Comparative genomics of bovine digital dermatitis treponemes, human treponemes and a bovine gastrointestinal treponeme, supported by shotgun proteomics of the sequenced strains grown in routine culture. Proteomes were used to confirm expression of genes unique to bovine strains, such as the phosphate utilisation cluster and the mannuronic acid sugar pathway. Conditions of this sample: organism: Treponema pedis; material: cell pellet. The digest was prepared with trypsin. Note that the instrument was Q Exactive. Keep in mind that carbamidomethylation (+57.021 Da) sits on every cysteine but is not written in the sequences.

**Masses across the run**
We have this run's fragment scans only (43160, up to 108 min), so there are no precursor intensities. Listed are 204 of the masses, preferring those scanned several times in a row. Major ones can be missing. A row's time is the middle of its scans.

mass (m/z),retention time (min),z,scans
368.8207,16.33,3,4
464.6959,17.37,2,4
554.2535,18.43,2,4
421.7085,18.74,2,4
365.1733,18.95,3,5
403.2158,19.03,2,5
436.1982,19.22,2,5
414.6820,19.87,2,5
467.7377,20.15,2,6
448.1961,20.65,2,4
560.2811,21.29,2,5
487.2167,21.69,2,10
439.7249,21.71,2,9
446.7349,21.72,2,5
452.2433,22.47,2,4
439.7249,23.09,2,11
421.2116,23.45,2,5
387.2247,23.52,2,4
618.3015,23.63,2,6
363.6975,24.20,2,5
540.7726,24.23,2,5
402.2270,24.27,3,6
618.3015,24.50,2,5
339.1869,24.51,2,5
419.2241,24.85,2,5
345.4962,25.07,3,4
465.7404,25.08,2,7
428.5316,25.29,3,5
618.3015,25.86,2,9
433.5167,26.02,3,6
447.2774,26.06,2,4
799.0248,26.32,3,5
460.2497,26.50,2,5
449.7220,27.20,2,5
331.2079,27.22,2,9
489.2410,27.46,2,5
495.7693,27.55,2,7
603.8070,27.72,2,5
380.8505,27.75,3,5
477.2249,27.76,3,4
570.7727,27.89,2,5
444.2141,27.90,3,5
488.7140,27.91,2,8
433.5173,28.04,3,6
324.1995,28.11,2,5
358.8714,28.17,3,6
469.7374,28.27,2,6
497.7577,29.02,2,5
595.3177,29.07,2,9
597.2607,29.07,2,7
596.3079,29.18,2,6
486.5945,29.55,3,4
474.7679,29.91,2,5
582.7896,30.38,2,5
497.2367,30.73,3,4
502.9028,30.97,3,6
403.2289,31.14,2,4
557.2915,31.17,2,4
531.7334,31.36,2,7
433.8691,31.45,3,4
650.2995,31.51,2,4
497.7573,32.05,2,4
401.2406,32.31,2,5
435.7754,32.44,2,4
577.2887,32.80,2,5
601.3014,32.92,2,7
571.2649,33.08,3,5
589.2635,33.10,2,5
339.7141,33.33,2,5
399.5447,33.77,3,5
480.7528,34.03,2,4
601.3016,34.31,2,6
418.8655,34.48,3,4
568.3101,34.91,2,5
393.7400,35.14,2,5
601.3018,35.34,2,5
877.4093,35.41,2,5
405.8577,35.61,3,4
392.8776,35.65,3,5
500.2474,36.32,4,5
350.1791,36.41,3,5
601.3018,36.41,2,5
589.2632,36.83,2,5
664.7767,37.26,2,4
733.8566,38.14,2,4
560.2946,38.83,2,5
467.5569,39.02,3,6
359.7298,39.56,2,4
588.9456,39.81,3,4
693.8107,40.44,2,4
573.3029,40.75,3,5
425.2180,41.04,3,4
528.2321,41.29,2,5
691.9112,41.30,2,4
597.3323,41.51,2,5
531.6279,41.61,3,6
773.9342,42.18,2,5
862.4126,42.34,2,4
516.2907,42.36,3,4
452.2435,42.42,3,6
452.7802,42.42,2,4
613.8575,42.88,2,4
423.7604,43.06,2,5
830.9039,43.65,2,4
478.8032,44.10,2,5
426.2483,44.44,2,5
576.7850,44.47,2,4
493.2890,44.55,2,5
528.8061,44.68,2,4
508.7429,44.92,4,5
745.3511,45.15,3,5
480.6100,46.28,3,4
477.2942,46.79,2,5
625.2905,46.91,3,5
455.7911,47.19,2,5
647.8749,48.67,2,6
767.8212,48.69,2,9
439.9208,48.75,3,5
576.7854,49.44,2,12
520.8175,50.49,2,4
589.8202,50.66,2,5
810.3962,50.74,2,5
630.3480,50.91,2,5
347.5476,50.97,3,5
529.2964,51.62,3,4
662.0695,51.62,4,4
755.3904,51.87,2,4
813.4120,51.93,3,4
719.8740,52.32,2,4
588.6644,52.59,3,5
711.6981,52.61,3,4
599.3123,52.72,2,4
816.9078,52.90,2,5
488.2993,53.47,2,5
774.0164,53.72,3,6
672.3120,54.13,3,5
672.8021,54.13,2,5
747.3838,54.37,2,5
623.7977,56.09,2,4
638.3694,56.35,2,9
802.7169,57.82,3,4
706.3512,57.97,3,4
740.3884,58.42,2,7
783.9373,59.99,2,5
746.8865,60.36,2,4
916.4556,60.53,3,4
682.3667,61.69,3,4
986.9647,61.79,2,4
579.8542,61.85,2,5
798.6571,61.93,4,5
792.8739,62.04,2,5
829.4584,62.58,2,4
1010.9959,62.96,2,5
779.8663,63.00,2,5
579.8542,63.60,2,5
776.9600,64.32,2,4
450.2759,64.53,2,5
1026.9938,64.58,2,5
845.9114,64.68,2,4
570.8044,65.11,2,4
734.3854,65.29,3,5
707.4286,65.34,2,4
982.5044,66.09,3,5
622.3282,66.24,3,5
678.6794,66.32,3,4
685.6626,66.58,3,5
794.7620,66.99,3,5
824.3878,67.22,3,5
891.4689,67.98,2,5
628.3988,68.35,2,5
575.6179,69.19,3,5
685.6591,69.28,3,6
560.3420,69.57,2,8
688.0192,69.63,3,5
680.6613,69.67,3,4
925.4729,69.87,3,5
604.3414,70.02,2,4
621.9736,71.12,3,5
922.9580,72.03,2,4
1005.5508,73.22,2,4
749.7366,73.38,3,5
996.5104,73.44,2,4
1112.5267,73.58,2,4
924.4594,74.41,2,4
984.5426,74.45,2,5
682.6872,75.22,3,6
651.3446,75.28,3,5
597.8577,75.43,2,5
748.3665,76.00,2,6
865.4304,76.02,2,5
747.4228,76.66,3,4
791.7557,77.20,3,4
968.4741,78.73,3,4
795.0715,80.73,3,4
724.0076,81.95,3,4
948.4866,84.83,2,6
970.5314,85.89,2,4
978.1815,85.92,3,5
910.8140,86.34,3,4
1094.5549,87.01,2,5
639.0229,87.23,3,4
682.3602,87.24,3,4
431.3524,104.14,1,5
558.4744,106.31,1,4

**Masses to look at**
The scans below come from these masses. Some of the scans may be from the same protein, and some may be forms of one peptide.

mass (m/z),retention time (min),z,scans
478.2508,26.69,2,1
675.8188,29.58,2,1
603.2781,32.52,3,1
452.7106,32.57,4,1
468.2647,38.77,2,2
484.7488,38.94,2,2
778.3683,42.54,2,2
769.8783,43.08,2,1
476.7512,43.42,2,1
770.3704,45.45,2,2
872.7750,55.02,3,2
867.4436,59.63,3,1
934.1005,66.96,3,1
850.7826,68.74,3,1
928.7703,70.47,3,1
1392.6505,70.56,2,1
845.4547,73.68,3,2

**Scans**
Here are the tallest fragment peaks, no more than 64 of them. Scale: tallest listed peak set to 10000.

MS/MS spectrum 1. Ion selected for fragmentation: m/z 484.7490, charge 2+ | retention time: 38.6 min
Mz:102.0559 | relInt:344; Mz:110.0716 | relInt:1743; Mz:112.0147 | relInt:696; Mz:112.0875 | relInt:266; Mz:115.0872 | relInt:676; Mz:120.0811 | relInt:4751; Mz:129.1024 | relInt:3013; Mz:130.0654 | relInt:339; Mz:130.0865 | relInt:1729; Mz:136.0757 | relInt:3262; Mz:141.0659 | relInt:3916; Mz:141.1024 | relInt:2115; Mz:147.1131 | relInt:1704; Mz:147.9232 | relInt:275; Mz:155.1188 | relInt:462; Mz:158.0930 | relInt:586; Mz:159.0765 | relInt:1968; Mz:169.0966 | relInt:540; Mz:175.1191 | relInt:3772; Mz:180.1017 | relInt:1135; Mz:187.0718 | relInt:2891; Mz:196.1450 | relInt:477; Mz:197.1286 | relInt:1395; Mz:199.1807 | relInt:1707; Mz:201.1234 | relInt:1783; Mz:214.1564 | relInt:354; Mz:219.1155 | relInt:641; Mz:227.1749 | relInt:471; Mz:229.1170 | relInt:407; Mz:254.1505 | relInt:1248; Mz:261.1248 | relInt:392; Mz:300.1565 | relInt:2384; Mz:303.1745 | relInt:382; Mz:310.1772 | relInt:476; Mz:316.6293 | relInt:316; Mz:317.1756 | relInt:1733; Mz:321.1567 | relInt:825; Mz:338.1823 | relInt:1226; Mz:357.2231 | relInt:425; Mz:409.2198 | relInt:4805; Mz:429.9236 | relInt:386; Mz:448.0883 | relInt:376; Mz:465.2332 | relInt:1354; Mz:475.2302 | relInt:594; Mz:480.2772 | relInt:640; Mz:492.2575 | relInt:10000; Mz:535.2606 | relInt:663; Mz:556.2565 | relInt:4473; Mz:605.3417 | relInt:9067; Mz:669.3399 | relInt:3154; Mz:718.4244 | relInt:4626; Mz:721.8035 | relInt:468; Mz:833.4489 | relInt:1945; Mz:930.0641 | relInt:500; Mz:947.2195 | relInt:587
Assigned peaks: 175.12 = y1 +R, 338.18 = y2 +Y, 409.22 = y3 +A, 556.26 = y4 +M[+15.9949], 669.34 = y5 +L, 187.07 = b2 +AD, 300.16 = b3 +L, 158.09 = y1-17, 321.16 = y2-17, 492.26 = y4-64, 605.34 = y5-64, 718.42 = y6-64, 833.45 = y7-64, 159.08 = a2, 112.09 = immonium R-17, 136.08 = immonium Y
Best hit: ADLLM[+15.9949]AYR (confidence 99%)

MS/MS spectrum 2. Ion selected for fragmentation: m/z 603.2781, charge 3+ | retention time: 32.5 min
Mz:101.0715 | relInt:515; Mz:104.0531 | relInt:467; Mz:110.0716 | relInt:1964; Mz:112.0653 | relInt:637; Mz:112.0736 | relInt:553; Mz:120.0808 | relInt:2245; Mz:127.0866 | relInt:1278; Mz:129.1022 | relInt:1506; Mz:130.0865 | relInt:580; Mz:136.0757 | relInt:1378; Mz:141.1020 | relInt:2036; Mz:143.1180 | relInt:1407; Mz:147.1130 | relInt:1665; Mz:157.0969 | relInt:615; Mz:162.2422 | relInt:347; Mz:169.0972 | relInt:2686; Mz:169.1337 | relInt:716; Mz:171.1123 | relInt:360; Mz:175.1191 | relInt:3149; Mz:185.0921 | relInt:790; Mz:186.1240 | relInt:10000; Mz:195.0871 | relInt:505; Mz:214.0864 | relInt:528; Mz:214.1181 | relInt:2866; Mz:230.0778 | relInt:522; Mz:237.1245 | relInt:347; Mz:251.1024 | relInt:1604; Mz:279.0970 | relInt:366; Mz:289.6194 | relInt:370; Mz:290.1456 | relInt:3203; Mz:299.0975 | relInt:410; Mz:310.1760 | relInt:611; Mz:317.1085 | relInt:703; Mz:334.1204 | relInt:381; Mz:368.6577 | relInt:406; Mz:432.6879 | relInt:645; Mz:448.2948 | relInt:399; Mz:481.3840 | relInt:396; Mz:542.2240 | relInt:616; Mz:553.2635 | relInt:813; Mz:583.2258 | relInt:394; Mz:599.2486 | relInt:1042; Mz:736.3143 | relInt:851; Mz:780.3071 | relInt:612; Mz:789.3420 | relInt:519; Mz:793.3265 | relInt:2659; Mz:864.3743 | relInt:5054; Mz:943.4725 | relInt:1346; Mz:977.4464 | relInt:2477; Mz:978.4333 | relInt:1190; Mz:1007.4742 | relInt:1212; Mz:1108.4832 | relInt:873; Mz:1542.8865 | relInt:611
Assigned peaks: 175.12 = y1 +R, 290.15 = y2 +D, 542.22 = y4 +HD, 599.25 = y5 +G, 736.31 = y6 +H, 368.66 = y6(2+), 793.33 = y7 +G, 864.37 = y8 +A, 432.69 = y8(2+), 977.45 = y9 +I, 1108.48 = y10 +M, 214.12 = b2 +NV, 789.34 = y15-17(2+), 186.12 = a2, 129.10 = internal-VG-28, 143.12 = internal-GL-28, 157.10 = internal-VG, 171.11 = internal-GL, 195.09 = internal-GH, 230.08 = internal-DN, 299.10 = internal-DNS-18, 317.11 = internal-DNS, 104.05 = immonium M, 110.07 = immonium H
Best hit: NVGLDNSMIAGHGHDDR (confidence 99%)

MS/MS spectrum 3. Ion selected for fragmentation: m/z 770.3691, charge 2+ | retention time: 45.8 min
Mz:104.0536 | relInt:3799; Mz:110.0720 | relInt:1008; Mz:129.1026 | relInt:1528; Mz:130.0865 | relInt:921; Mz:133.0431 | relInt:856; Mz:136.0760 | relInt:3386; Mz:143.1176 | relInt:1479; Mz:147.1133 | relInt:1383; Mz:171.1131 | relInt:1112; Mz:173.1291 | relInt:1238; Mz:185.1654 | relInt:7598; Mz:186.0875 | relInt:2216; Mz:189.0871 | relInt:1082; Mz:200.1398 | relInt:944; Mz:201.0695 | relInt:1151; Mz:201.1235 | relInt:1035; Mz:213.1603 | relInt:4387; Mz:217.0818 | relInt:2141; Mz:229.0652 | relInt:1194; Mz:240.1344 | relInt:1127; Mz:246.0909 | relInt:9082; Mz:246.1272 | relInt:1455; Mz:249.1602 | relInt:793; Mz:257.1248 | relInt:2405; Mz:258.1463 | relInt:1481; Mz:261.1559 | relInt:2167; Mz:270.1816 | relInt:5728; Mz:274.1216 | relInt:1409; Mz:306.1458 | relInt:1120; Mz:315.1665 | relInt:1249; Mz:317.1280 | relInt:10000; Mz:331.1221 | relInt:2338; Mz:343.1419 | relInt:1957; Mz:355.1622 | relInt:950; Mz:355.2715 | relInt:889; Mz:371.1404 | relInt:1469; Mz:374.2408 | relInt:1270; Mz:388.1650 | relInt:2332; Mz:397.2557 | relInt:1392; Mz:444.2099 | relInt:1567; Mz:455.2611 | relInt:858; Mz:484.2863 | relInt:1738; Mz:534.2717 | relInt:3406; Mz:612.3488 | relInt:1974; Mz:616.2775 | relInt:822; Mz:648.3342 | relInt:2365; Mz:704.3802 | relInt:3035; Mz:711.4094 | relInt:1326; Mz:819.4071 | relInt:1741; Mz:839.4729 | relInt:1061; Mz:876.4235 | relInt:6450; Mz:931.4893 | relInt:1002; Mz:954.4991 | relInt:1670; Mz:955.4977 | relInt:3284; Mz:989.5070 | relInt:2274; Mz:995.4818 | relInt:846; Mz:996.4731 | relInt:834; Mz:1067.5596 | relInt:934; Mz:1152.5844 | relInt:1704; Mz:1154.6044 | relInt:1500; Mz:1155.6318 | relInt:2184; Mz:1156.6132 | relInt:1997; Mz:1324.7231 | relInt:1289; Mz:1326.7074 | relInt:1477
Assigned peaks: 147.11 = y1 +K, 261.16 = y2 +N, 374.24 = y3 +I, 534.27 = y4 +C, 704.38 = y6 +GI, 819.41 = y7 +N[+0.9840], 876.42 = y8 +G, 989.51 = y9 +I, 1152.58 = y10 +Y, 246.09 = b2 +MN, 317.13 = b3 +A, 388.17 = b4 +A, 129.10 = y1-18, 130.09 = y1-17, 229.07 = b2-17, 371.14 = b4-17, 143.12 = internal-IG-28, 171.11 = internal-IG, 186.09 = internal-NA, 246.13 = internal-IC-28, 257.12 = internal-NAA, 274.12 = internal-IC, 306.15 = internal-AAY, 104.05 = immonium M, 133.04 = immonium C(cam), 136.08 = immonium Y
Best hit: MNAAYIGN[+0.9840]GICINK (confidence 98%)

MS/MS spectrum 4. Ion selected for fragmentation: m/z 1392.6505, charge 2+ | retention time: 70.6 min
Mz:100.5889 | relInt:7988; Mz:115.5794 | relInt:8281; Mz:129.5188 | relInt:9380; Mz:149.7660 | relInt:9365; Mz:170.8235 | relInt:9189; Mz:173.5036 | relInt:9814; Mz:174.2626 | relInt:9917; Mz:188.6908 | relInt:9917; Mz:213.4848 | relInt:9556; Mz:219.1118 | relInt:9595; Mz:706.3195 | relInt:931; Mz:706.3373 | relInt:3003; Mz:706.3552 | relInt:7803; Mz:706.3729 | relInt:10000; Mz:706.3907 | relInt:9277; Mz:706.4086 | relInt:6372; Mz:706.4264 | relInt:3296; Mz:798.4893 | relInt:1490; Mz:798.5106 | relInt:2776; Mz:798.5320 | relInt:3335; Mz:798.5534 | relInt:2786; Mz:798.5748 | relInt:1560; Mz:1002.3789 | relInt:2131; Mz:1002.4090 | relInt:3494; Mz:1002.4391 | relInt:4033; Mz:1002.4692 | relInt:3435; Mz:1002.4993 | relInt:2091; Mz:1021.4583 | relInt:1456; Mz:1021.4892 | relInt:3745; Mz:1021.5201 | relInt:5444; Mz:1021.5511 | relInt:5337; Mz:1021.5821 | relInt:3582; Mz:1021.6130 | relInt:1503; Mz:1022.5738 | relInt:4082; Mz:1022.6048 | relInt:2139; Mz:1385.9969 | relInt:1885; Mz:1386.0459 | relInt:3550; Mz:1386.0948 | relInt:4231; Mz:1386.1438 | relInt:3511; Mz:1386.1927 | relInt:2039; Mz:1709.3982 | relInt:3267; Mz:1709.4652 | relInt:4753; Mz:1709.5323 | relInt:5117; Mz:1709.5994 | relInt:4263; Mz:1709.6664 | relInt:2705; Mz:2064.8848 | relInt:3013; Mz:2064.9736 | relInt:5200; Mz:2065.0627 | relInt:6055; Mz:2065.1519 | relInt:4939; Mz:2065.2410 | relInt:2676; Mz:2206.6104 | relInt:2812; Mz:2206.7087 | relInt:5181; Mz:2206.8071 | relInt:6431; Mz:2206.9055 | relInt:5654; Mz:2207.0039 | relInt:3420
Assigned peaks: 706.37 = y6, 1021.52 = y9 +PAF, 219.11 = b2 +AF
Best hit: AFANSYMLSADVSAGYDPAFPSVFEK (confidence 60%) / another sequence or form (confidence 40%)

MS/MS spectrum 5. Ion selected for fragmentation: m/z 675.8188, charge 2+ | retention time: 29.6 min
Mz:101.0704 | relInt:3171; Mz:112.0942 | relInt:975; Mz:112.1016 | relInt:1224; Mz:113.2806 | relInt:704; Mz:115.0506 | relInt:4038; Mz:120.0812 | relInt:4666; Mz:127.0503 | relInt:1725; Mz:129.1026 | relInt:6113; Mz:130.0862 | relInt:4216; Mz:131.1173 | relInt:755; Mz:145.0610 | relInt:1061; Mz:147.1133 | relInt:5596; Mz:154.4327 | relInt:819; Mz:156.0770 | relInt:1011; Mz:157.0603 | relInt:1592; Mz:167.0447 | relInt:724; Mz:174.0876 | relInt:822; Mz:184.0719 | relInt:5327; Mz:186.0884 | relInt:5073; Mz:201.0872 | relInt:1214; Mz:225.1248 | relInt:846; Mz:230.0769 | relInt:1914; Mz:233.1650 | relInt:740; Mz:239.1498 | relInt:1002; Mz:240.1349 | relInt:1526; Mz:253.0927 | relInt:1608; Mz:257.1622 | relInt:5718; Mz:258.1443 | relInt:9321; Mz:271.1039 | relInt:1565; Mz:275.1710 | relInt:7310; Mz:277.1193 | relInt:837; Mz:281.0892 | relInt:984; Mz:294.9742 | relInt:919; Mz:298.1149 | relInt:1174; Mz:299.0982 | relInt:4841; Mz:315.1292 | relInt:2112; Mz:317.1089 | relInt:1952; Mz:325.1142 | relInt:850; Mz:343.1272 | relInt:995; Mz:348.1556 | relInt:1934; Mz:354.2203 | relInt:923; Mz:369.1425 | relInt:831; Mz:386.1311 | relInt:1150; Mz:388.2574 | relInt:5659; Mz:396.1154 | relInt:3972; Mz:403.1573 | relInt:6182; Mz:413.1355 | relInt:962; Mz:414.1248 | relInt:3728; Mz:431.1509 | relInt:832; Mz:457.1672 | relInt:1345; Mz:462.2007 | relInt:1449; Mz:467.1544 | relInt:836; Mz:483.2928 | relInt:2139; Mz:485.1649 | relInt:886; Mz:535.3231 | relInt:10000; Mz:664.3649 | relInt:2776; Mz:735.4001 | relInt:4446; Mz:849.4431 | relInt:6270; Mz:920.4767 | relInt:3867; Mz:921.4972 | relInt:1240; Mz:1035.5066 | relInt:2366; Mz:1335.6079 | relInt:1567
Assigned peaks: 147.11 = y1 +K, 275.17 = y2 +Q, 388.26 = y3 +L, 535.32 = y4 +F, 664.36 = y5 +E, 735.40 = y6 +A, 849.44 = y7 +N, 920.48 = y8 +A, 1035.51 = y9 +D, 115.05 = b2 +GG, 431.15 = b5 +SND, 129.10 = y1-18, 130.09 = y1-17, 257.16 = y2-18, 258.14 = y2-17, 184.07 = b3-18, 298.11 = b4-18, 299.10 = b4-17, 413.14 = b5-18, 414.12 = b5-17, 485.16 = b6-17, 174.09 = a3, 403.16 = a5, 127.05 = internal-GS-18, 145.06 = internal-GS, 186.09 = internal-AN, 201.09 = internal-AE, 230.08 = internal-ND, 277.12 = internal-EF, 315.13 = internal-NAE, 317.11 = internal-SND, 348.16 = internal-AEF, 462.20 = internal-NAEF, 101.07 = immonium Q, 120.08 = immonium F
Best hit: GGSNDANAEFLQK (confidence 99%)

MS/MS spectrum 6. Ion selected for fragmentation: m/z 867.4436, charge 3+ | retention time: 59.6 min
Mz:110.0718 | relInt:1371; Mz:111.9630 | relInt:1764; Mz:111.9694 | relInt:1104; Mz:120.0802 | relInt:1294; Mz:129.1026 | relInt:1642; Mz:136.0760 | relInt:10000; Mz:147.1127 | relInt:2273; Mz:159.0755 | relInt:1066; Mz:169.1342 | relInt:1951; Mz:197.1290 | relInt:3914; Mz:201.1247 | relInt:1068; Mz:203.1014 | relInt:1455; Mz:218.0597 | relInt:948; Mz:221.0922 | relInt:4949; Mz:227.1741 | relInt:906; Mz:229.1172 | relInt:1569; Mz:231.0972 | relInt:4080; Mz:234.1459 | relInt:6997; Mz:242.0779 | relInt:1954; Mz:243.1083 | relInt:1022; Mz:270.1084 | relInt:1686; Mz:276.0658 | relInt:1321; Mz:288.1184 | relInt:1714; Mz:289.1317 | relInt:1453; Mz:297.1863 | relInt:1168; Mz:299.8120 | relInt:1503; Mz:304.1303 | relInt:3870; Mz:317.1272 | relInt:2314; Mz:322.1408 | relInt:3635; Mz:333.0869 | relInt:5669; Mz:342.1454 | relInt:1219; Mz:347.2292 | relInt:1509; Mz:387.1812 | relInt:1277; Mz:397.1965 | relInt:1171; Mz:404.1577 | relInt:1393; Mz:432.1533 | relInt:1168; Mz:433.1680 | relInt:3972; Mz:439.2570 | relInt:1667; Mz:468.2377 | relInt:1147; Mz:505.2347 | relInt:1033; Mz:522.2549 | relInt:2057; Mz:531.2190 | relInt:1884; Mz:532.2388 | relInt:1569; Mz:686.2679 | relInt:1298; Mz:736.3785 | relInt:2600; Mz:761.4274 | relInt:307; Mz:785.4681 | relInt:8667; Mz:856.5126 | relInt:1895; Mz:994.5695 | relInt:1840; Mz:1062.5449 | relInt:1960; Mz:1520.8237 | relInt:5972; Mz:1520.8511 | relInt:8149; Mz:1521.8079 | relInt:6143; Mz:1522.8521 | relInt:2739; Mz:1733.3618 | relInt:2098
Assigned peaks: 147.11 = y1 +K, 234.15 = y2 +S, 347.23 = y3 +I, 785.47 = y7, 856.51 = y8 +A, 1520.85 = y14, 221.09 = b2 +YG, 322.14 = b3 +T, 129.10 = y1-18, 304.13 = b3-18, 433.17 = b4-18, 532.24 = b5-18, 159.08 = internal-GT, 169.13 = internal-VP-28, 197.13 = internal-VP, 201.12 = internal-LS, 203.10 = internal-TE-28, 218.06 = internal-CG, 227.17 = internal-II, 229.12 = internal-EV, 231.10 = internal-TE, 270.11 = internal-GTE-18, 276.07 = internal-DC, 288.12 = internal-GTE, 317.13 = internal-CGV, 333.09 = internal-DCG, 432.15 = internal-VDCG, 439.26 = internal-PVEI, 110.07 = immonium H, 136.08 = immonium Y
Best hit: YGTEVVDCGVPVLSMHAPVEIISK (confidence 90%)

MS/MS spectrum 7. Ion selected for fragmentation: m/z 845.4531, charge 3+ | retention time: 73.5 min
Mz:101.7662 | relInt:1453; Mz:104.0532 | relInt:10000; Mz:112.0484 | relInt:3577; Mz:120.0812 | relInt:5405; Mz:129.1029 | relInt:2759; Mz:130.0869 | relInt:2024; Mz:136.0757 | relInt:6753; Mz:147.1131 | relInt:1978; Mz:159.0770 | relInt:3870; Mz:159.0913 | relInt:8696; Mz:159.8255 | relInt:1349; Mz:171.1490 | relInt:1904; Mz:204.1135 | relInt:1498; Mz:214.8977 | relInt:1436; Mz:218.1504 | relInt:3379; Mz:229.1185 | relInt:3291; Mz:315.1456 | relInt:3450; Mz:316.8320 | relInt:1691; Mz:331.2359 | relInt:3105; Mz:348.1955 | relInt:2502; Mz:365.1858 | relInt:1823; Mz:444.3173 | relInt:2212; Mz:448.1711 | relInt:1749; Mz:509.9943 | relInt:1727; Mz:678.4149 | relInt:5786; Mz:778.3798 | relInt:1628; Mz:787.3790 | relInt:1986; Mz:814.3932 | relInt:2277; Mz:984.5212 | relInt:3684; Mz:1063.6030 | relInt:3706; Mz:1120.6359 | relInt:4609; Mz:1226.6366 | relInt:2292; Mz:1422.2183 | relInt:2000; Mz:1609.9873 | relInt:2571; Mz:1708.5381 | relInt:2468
Assigned peaks: 147.11 = y1 +K, 218.15 = y2 +A, 331.24 = y3 +I, 444.32 = y4 +I, 678.41 = y6 +AY, 1063.60 = y11, 1120.64 = y12 +G, 814.39 = b7, 984.52 = b9 +LG, 129.10 = y1-18, 130.09 = y1-17, 171.15 = a2, 159.08 = internal-GT, 229.12 = internal-ID, 315.15 = internal-WQ, 104.05 = immonium M, 136.08 = immonium Y, 159.09 = immonium W
Best hit: VVWQTAELGMIDAGGGGTIAYIIAK (confidence 90%)

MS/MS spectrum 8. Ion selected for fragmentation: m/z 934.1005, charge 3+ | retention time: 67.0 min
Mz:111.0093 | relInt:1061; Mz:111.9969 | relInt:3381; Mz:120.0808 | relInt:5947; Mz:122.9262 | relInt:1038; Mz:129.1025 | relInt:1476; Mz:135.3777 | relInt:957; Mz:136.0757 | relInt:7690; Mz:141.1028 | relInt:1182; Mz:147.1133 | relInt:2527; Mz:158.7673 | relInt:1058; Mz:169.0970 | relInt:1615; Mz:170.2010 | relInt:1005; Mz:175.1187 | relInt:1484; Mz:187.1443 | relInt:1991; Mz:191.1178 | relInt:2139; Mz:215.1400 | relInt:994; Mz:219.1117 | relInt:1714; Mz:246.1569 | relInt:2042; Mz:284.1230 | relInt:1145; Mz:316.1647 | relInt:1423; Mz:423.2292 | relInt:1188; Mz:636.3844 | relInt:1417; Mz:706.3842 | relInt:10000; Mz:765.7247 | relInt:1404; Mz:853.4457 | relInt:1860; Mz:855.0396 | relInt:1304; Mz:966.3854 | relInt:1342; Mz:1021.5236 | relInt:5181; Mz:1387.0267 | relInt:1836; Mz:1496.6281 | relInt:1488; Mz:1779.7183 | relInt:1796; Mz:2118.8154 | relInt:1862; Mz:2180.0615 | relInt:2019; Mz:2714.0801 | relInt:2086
Assigned peaks: 147.11 = y1 +K, 423.23 = y3 +FE, 706.38 = y6 +PSV, 853.45 = y7 +F, 1021.52 = y9 +PA, 219.11 = b2 +AF, 1779.72 = b17, 129.10 = y1-18, 191.12 = a2, 141.10 = internal-PA-28, 169.10 = internal-PA, 284.12 = internal-DPA, 316.16 = internal-PAF, 120.08 = immonium F, 136.08 = immonium Y
Best hit: AFANSYM[+15.9949]LSADVSAGYDPAFPSVFEK (confidence 60%) / another sequence or form (confidence 40%)

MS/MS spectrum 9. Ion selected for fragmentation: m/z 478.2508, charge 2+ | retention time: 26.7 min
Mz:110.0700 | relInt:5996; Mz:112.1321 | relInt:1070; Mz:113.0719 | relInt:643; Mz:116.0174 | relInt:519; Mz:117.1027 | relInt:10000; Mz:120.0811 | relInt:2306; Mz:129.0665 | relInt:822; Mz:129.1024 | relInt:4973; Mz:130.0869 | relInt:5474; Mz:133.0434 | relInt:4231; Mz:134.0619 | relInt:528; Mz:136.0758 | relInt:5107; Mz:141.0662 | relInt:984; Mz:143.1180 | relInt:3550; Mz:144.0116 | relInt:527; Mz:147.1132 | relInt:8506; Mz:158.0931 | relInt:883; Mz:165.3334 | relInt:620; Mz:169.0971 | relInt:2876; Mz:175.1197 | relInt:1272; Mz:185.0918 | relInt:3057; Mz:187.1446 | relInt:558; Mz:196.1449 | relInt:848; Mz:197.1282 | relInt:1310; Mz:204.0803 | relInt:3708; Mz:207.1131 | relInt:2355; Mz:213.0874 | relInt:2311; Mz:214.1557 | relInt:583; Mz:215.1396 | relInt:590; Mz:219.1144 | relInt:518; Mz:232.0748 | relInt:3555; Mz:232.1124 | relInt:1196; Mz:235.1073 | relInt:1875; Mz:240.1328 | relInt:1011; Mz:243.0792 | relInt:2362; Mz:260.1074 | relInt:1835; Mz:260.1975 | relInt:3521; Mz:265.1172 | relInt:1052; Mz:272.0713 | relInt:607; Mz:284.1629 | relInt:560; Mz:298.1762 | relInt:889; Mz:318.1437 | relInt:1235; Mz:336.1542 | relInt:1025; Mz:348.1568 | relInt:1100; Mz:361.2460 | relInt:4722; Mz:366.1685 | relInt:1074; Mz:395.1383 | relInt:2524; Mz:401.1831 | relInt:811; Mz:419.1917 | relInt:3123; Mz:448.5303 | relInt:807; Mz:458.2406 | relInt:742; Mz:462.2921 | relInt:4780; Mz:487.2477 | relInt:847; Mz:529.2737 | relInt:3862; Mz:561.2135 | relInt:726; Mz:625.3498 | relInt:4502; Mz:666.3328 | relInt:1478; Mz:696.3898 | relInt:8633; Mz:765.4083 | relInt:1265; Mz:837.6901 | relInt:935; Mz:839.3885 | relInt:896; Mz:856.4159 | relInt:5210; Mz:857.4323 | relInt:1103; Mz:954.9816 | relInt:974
Assigned peaks: 147.11 = y1 +K, 260.20 = y2 +L, 361.25 = y3 +T, 462.29 = y4 +T, 625.35 = y5 +Y, 696.39 = y6 +A, 856.42 = y7 +C, 260.11 = b2 +VC, 129.10 = y1-18, 130.09 = y1-17, 839.39 = y7-17, 232.11 = a2, 318.14 = internal-AYT-18, 336.15 = internal-AYT, 348.16 = internal-YTT-18, 366.17 = internal-YTT, 395.14 = internal-CAY, 133.04 = immonium C(cam), 136.08 = immonium Y
Best hit: VCAYTTLK (confidence 99%)

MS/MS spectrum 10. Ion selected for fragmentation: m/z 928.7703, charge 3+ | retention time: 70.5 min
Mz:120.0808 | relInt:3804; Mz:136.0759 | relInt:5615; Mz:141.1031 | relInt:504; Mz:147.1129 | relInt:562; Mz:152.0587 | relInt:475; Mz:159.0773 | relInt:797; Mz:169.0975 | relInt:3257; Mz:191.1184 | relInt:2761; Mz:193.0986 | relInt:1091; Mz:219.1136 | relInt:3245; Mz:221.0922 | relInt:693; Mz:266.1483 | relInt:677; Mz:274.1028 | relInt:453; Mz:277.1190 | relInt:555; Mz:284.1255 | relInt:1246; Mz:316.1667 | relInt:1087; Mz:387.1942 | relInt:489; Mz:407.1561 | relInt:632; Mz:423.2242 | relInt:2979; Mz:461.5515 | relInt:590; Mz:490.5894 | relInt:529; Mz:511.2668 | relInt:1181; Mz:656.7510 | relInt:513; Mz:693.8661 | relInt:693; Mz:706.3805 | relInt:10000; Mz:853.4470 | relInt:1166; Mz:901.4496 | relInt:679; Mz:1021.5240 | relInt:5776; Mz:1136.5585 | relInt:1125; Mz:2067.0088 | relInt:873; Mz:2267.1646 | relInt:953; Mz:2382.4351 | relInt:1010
Assigned peaks: 147.11 = y1 +K, 423.22 = y3 +FE, 706.38 = y6 +PSV, 853.45 = y7 +F, 1021.52 = y9 +PA, 511.27 = y9(2+), 1136.56 = y10 +D, 219.11 = b2 +AF, 191.12 = a2, 141.10 = internal-PA-28, 159.08 = internal-SA, 169.10 = internal-PA, 193.10 = internal-GY-28, 221.09 = internal-GY, 274.10 = internal-SAD, 277.12 = internal-FE, 284.13 = internal-DPA, 316.17 = internal-PAF, 407.16 = internal-AGYD, 120.08 = immonium F, 136.08 = immonium Y
Best hit: AFANSYMLSADVSAGYDPAFPSVFEK (confidence 90%)

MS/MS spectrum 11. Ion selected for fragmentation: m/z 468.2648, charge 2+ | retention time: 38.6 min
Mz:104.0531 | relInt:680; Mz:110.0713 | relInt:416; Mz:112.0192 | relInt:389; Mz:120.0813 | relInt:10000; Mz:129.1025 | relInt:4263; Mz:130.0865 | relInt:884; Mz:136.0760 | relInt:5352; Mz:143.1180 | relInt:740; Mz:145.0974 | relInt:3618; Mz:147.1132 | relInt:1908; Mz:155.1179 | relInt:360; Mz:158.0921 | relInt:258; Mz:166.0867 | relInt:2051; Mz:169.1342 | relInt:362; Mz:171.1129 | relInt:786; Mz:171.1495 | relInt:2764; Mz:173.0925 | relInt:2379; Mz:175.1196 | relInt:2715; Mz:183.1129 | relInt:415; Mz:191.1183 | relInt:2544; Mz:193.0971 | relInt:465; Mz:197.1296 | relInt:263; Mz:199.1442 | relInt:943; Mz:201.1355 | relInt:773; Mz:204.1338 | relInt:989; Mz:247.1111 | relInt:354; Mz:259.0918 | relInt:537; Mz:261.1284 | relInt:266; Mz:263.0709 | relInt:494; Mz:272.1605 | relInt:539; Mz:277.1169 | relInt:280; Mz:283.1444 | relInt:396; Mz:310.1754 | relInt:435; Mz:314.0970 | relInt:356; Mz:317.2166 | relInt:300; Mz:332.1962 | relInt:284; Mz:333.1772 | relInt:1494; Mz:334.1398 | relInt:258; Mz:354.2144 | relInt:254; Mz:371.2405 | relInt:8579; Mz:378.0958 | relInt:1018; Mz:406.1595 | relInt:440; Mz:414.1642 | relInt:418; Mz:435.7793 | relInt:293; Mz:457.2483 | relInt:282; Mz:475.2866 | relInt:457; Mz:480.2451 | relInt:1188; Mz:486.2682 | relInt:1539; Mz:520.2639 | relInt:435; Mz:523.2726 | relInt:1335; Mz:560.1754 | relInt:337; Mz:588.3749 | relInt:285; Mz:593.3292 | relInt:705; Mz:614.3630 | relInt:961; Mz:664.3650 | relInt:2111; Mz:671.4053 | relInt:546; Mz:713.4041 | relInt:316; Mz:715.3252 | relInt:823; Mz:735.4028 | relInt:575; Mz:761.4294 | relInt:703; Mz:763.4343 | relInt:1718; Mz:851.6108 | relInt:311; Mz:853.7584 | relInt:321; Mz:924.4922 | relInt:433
Assigned peaks: 147.11 = y1 +K, 333.18 = y3 +AD, 480.25 = y4 +F, 593.33 = y5 +L, 664.37 = y6 +A, 763.43 = y7 +V, 173.09 = b2 +TA, 272.16 = b3 +V, 129.10 = y1-18, 130.09 = y1-17, 145.10 = a2, 332.20 = internal-ALF, 334.14 = internal-FAD, 120.08 = immonium F
Best hit: TAVALFADK (confidence 99%)
Probably mixed in: VM[+15.9949]DDYFKDPVR, charge 3, m/z 467.56; its peaks: 175.12 = y1, 247.11 = b2, 371.24 = y3, 486.27 = y4, 614.36 = y5, 761.43 = y6, 924.49 = y7

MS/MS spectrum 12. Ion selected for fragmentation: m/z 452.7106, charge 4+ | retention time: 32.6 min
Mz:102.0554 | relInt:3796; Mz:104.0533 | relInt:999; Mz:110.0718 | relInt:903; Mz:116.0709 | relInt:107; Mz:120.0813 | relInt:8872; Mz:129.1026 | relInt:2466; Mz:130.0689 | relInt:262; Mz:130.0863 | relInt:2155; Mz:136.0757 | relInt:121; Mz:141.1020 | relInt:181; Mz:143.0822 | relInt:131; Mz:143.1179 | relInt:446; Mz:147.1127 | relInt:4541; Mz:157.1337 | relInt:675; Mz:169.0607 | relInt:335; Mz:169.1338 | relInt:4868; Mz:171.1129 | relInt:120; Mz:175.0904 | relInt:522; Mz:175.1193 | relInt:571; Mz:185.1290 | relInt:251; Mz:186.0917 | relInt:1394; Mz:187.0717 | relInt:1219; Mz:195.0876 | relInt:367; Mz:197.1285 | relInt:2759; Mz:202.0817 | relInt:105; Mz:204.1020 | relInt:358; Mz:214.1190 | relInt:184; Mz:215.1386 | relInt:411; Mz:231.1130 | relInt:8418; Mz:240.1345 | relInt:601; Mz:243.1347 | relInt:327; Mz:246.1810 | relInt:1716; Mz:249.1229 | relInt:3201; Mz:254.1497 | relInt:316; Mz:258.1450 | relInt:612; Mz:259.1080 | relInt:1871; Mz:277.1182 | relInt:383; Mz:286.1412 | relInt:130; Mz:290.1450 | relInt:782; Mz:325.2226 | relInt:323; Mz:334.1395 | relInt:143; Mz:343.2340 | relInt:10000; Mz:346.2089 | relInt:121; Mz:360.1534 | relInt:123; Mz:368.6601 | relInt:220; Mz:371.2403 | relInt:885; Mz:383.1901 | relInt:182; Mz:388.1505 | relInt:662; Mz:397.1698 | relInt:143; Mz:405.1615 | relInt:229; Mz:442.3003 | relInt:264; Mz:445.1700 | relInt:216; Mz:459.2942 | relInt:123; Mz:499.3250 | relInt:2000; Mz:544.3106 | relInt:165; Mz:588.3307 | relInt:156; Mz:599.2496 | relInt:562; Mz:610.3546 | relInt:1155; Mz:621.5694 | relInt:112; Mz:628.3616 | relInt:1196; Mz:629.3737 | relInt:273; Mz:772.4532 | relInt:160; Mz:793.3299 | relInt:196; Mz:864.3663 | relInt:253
Same neutral mass as scan 2, at another charge and at about the same time. Shared peaks include that scan's b2, y1, y2, y5, y6(2+), y7 and y8.
Assigned peaks: 175.12 = y1 +R, 290.15 = y2 +D, 599.25 = y5 +GHD, 368.66 = y6(2+) +H, 793.33 = y7 +G, 397.17 = y7(2+), 864.37 = y8 +A, 214.12 = b2 +NV, 388.15 = y3-17, 360.15 = y6-17(2+), 104.05 = immonium M, 110.07 = immonium H
Best hit: NVGLDNSMIAGHGHDDR (confidence 90%)
Probably mixed in: EFEGVPVK, charge 2, m/z 452.74; its peaks: 147.11 = y1, 246.18 = y2, 277.12 = b2, 343.23 = y3, 442.30 = y4, 499.33 = y5, 628.36 = y6

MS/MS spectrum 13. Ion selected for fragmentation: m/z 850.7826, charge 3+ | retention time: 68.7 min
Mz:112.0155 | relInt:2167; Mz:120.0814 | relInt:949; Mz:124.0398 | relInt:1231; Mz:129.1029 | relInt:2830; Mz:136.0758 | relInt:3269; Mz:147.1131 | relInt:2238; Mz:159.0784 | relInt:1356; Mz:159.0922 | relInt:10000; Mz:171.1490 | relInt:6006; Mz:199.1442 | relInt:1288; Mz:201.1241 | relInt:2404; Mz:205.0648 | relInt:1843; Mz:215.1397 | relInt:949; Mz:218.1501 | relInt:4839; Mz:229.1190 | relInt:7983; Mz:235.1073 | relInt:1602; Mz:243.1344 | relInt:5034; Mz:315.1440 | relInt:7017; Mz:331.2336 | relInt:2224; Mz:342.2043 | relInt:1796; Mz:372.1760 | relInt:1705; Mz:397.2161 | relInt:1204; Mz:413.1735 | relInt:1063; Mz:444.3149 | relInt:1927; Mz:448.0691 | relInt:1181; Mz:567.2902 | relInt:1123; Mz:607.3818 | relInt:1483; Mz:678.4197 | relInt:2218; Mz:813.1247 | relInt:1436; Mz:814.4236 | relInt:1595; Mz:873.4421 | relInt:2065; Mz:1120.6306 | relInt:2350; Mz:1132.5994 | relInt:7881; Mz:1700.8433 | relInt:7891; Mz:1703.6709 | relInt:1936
Against scan 7, this peptide measures about 15.99 Da heavier. The peaks in common include scan 7's y1, y2, y3, y4, y6 and y12.
Assigned peaks: 147.11 = y1 +K, 218.15 = y2 +A, 331.23 = y3 +I, 444.31 = y4 +I, 607.38 = y5 +Y, 678.42 = y6 +A, 1120.63 = y12, 199.14 = b2 +VV, 129.10 = y1-18, 201.12 = y2-17, 171.15 = a2, 159.08 = internal-GT, 205.06 = internal-GM[+15.9949], 215.14 = internal-TI, 229.12 = internal-ID, 235.11 = internal-AY, 243.13 = internal-EL, 315.14 = internal-WQ, 136.08 = immonium Y, 159.09 = immonium W
Best hit: VVWQTAELGM[+15.9949]IDAGGGGTIAYIIAK (confidence 90%)

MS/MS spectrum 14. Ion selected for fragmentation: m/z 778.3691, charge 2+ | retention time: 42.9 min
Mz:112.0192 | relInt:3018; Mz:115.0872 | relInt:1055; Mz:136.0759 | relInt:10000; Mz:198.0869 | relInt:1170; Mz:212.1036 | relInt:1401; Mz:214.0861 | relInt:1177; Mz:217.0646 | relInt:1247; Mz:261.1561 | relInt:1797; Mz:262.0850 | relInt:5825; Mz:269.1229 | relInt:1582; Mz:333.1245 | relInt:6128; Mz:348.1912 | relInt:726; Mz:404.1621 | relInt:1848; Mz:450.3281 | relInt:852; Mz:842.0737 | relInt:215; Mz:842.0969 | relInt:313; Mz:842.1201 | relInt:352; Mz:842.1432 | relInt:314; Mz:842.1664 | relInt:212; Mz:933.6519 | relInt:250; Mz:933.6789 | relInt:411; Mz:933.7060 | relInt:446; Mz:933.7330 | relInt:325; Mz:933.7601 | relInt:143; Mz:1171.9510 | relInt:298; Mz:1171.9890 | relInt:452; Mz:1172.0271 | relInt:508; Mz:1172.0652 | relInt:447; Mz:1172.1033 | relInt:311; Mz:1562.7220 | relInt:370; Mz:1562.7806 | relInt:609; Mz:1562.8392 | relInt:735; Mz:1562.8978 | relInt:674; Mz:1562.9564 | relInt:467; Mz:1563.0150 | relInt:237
Assigned peaks: no ion series assigned
Best hit: no confident match

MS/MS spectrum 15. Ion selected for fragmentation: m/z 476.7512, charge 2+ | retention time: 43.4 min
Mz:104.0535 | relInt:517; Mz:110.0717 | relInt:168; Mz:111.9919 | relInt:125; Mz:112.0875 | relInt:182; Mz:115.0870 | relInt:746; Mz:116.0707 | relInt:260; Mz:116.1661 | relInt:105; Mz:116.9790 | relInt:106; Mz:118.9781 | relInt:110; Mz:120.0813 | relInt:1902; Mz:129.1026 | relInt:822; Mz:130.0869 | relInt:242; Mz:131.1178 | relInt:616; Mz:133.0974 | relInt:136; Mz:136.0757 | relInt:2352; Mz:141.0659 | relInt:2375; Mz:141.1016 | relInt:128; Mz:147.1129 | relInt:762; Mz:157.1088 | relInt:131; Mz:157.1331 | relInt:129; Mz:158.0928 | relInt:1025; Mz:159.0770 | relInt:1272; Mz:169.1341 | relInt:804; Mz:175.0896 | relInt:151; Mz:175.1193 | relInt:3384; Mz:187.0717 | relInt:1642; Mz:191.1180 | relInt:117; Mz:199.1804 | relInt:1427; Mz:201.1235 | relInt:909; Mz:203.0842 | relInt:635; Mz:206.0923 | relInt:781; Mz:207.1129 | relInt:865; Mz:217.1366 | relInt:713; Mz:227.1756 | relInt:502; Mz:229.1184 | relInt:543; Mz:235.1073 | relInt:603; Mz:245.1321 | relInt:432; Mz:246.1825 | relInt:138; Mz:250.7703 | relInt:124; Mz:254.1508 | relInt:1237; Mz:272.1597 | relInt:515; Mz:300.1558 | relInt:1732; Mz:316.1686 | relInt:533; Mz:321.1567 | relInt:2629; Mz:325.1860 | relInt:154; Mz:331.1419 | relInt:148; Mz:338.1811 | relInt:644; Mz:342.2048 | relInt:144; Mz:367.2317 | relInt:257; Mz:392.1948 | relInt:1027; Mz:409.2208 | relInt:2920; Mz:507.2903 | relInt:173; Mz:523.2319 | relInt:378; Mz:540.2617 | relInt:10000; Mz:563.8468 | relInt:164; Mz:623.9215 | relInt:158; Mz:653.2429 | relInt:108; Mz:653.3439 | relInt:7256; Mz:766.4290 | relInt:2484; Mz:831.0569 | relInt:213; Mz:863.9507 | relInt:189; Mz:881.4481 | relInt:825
Relative to scan 1, this peptide measures about 16.00 Da lighter. The peaks in common include scan 1's b2, b3, y1, y2 and y3. Moved by the same mass: scan 1's y4 to 540.26, y5 to 653.34.
Assigned peaks: 175.12 = y1 +R, 338.18 = y2 +Y, 409.22 = y3 +A, 540.26 = y4 +M, 653.34 = y5 +L, 766.43 = y6 +L, 881.45 = y7 +D, 187.07 = b2 +AD, 300.16 = b3 +L, 157.11 = y1-18, 158.09 = y1-17, 321.16 = y2-17, 392.19 = y3-17, 523.23 = y4-17, 159.08 = a2, 272.16 = a3, 175.09 = internal-MA-28, 199.18 = internal-LL-28, 201.12 = internal-DL-28, 203.08 = internal-MA, 207.11 = internal-AY-28, 217.14 = internal-LM-28, 227.18 = internal-LL, 229.12 = internal-DL, 235.11 = internal-AY, 245.13 = internal-LM, 316.17 = internal-LMA, 342.20 = internal-DLL, 104.05 = immonium M, 112.09 = immonium R-17, 136.08 = immonium Y
Best hit: ADLLMAYR (confidence 99%)

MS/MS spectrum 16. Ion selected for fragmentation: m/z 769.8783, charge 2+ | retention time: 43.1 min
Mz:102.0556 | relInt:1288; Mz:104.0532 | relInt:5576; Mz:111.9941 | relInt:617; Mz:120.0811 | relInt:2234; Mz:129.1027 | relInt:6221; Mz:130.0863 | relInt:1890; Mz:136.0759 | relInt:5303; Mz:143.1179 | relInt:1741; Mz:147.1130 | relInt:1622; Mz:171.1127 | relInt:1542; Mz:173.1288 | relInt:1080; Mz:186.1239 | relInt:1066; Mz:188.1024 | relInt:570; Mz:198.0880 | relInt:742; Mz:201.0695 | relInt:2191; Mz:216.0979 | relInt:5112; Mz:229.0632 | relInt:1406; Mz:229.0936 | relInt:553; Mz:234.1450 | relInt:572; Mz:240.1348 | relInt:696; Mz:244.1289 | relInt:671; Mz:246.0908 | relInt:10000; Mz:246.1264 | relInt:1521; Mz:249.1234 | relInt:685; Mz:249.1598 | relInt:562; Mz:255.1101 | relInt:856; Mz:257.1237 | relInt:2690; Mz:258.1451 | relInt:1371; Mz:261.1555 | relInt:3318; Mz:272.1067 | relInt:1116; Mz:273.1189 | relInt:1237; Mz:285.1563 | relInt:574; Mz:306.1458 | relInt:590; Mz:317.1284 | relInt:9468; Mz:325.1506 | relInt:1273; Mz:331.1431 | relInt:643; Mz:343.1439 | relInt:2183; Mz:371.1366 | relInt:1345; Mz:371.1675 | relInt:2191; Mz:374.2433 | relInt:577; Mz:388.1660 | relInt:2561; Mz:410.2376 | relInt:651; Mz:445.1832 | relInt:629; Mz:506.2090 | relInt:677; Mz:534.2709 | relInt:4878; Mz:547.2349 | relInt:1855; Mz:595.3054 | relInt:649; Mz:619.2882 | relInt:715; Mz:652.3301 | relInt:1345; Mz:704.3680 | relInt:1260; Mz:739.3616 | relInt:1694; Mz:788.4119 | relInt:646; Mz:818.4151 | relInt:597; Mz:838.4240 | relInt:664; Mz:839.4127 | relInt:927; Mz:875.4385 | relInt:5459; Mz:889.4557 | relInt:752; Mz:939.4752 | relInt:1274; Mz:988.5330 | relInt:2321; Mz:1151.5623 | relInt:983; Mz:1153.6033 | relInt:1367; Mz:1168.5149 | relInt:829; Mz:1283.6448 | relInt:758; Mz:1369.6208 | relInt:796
Compared with scan 3, this peptide measures about 0.98 Da lighter. Shared peaks include that scan's b2, b3, b4, y1, y2, y3, y4 and y6. Moved by the same mass: scan 3's y7 to 818.42, y8 to 875.44, y9 to 988.53.
Assigned peaks: 147.11 = y1 +K, 261.16 = y2 +N, 374.24 = y3 +I, 534.27 = y4 +C, 704.37 = y6 +GI, 818.42 = y7 +N, 875.44 = y8 +G, 988.53 = y9 +I, 246.09 = b2 +MN, 317.13 = b3 +A, 388.17 = b4 +A, 129.10 = y1-18, 130.09 = y1-17, 244.13 = y2-17, 229.06 = b2-17, 371.14 = b4-17, 143.12 = internal-IG-28, 171.11 = internal-IG, 229.09 = internal-GNG, 257.12 = internal-NAA, 285.16 = internal-IGN, 306.15 = internal-AAY, 331.14 = internal-GIC, 445.18 = internal-NGIC, 104.05 = immonium M, 136.08 = immonium Y
Best hit: MNAAYIGNGICINK (confidence 99%)
Probably mixed in: NTGLTLTVSGPTYSK, charge 2, m/z 769.91; its peaks: 216.10 = b2, 234.15 = y2, 273.12 = b3, 595.31 = y5, 652.33 = y6, 739.36 = y7, 939.48 = y9, 1153.60 = y11

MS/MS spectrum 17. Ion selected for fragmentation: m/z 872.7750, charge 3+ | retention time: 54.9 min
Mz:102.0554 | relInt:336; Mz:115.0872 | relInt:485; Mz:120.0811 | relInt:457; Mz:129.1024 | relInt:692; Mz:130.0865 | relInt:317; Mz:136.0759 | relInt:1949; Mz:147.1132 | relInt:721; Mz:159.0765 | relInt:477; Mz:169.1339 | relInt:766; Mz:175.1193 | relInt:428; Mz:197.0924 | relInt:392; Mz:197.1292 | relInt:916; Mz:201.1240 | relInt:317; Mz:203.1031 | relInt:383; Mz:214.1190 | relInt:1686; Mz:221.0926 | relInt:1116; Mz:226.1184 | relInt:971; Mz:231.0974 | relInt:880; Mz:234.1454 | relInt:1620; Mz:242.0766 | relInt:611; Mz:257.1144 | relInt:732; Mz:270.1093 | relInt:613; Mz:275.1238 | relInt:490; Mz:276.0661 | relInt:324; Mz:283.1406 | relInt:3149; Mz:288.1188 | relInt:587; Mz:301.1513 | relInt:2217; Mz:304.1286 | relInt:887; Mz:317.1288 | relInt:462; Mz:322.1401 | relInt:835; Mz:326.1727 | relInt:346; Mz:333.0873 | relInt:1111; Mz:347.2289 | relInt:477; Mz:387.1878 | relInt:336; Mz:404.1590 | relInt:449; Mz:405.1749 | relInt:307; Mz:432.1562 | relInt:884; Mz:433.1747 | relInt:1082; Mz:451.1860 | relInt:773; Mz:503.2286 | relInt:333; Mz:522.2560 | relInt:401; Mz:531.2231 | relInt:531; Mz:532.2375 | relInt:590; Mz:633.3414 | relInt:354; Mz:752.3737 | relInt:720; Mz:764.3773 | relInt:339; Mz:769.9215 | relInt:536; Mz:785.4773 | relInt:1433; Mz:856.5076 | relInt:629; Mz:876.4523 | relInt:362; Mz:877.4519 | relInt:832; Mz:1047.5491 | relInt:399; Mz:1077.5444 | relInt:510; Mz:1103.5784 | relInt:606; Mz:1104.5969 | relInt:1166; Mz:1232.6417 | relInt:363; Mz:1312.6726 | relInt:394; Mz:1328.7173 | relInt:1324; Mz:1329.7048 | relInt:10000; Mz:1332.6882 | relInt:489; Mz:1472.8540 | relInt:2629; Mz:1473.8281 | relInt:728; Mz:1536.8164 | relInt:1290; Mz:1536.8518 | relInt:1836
Relative to scan 6, the neutral mass is about 15.99 Da heavier. Recurring here: scan 6's b2, b3, y1, y2, y3, y7 and y8. Moved by the same mass: scan 6's y14 to 1536.85.
Assigned peaks: 147.11 = y1 +K, 234.15 = y2 +S, 347.23 = y3 +I, 785.48 = y7, 856.51 = y8 +A, 1536.85 = y14, 221.09 = b2 +YG, 322.14 = b3 +T, 451.19 = b4 +E, 129.10 = y1-18, 130.09 = y1-17, 1472.85 = y14-64, 304.13 = b3-18, 433.17 = b4-18, 532.24 = b5-18, 270.11 = internal-GTE-18, 288.12 = internal-GTE, 317.13 = internal-CGV, 326.17 = internal-PVE, 333.09 = internal-DCG, 387.19 = internal-GTEV, 432.16 = internal-VDCG, 102.06 = immonium E, 136.08 = immonium Y
Best hit: YGTEVVDCGVPVLSM[+15.9949]HAPVEIISK (confidence 90%)

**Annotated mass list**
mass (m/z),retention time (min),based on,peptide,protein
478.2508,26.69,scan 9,VCAYTTLK,M18 family aminopeptidase (S6A8R5)
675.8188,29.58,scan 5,GGSNDANAEFLQK,M18 family aminopeptidase (S6A8R5)
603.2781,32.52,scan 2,NVGLDNSMIAGHGHDDR,M18 family aminopeptidase (S6A8R5)
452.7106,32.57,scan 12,NVGLDNSMIAGHGHDDR,M18 family aminopeptidase (S6A8R5)
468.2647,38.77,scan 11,TAVALFADK,M18 family aminopeptidase (S6A8R5)
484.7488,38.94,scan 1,ADLLM[+15.9949]AYR,M18 family aminopeptidase (S6A8R5)
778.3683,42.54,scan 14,unassigned,-
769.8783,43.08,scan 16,MNAAYIGNGICINK,M18 family aminopeptidase (S6A8R5)
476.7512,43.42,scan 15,ADLLMAYR,M18 family aminopeptidase (S6A8R5)
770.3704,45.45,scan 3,MNAAYIGN[+0.9840]GICINK,M18 family aminopeptidase (S6A8R5)
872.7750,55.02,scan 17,YGTEVVDCGVPVLSM[+15.9949]HAPVEIISK,M18 family aminopeptidase (S6A8R5)
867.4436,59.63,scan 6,YGTEVVDCGVPVLSMHAPVEIISK,M18 family aminopeptidase (S6A8R5)
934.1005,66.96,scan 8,AFANSYM[+15.9949]LSADVSAGYDPAFPSVFEK (uncertain),"M18 family aminopeptidase (S6A8R5), if the peptide is right"
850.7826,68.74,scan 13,VVWQTAELGM[+15.9949]IDAGGGGTIAYIIAK,M18 family aminopeptidase (S6A8R5)
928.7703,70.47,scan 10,AFANSYMLSADVSAGYDPAFPSVFEK,M18 family aminopeptidase (S6A8R5)
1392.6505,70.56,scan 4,AFANSYMLSADVSAGYDPAFPSVFEK (uncertain),"M18 family aminopeptidase (S6A8R5), if the peptide is right"
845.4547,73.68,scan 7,VVWQTAELGMIDAGGGGTIAYIIAK,M18 family aminopeptidase (S6A8R5)

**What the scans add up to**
- Scans 1, 2, 3, 5, 6, 7, 9, 10, 11, 12, 13, 15, 16 and 17: 9 peptides of M18 family aminopeptidase (TPE_1815, S6A8R5, Treponema pedis). These scans cover residues 255-279, 290-298, 336-375, 383-395 and 405-461 of its 470 residues. Scans 4 and 8 may belong here too.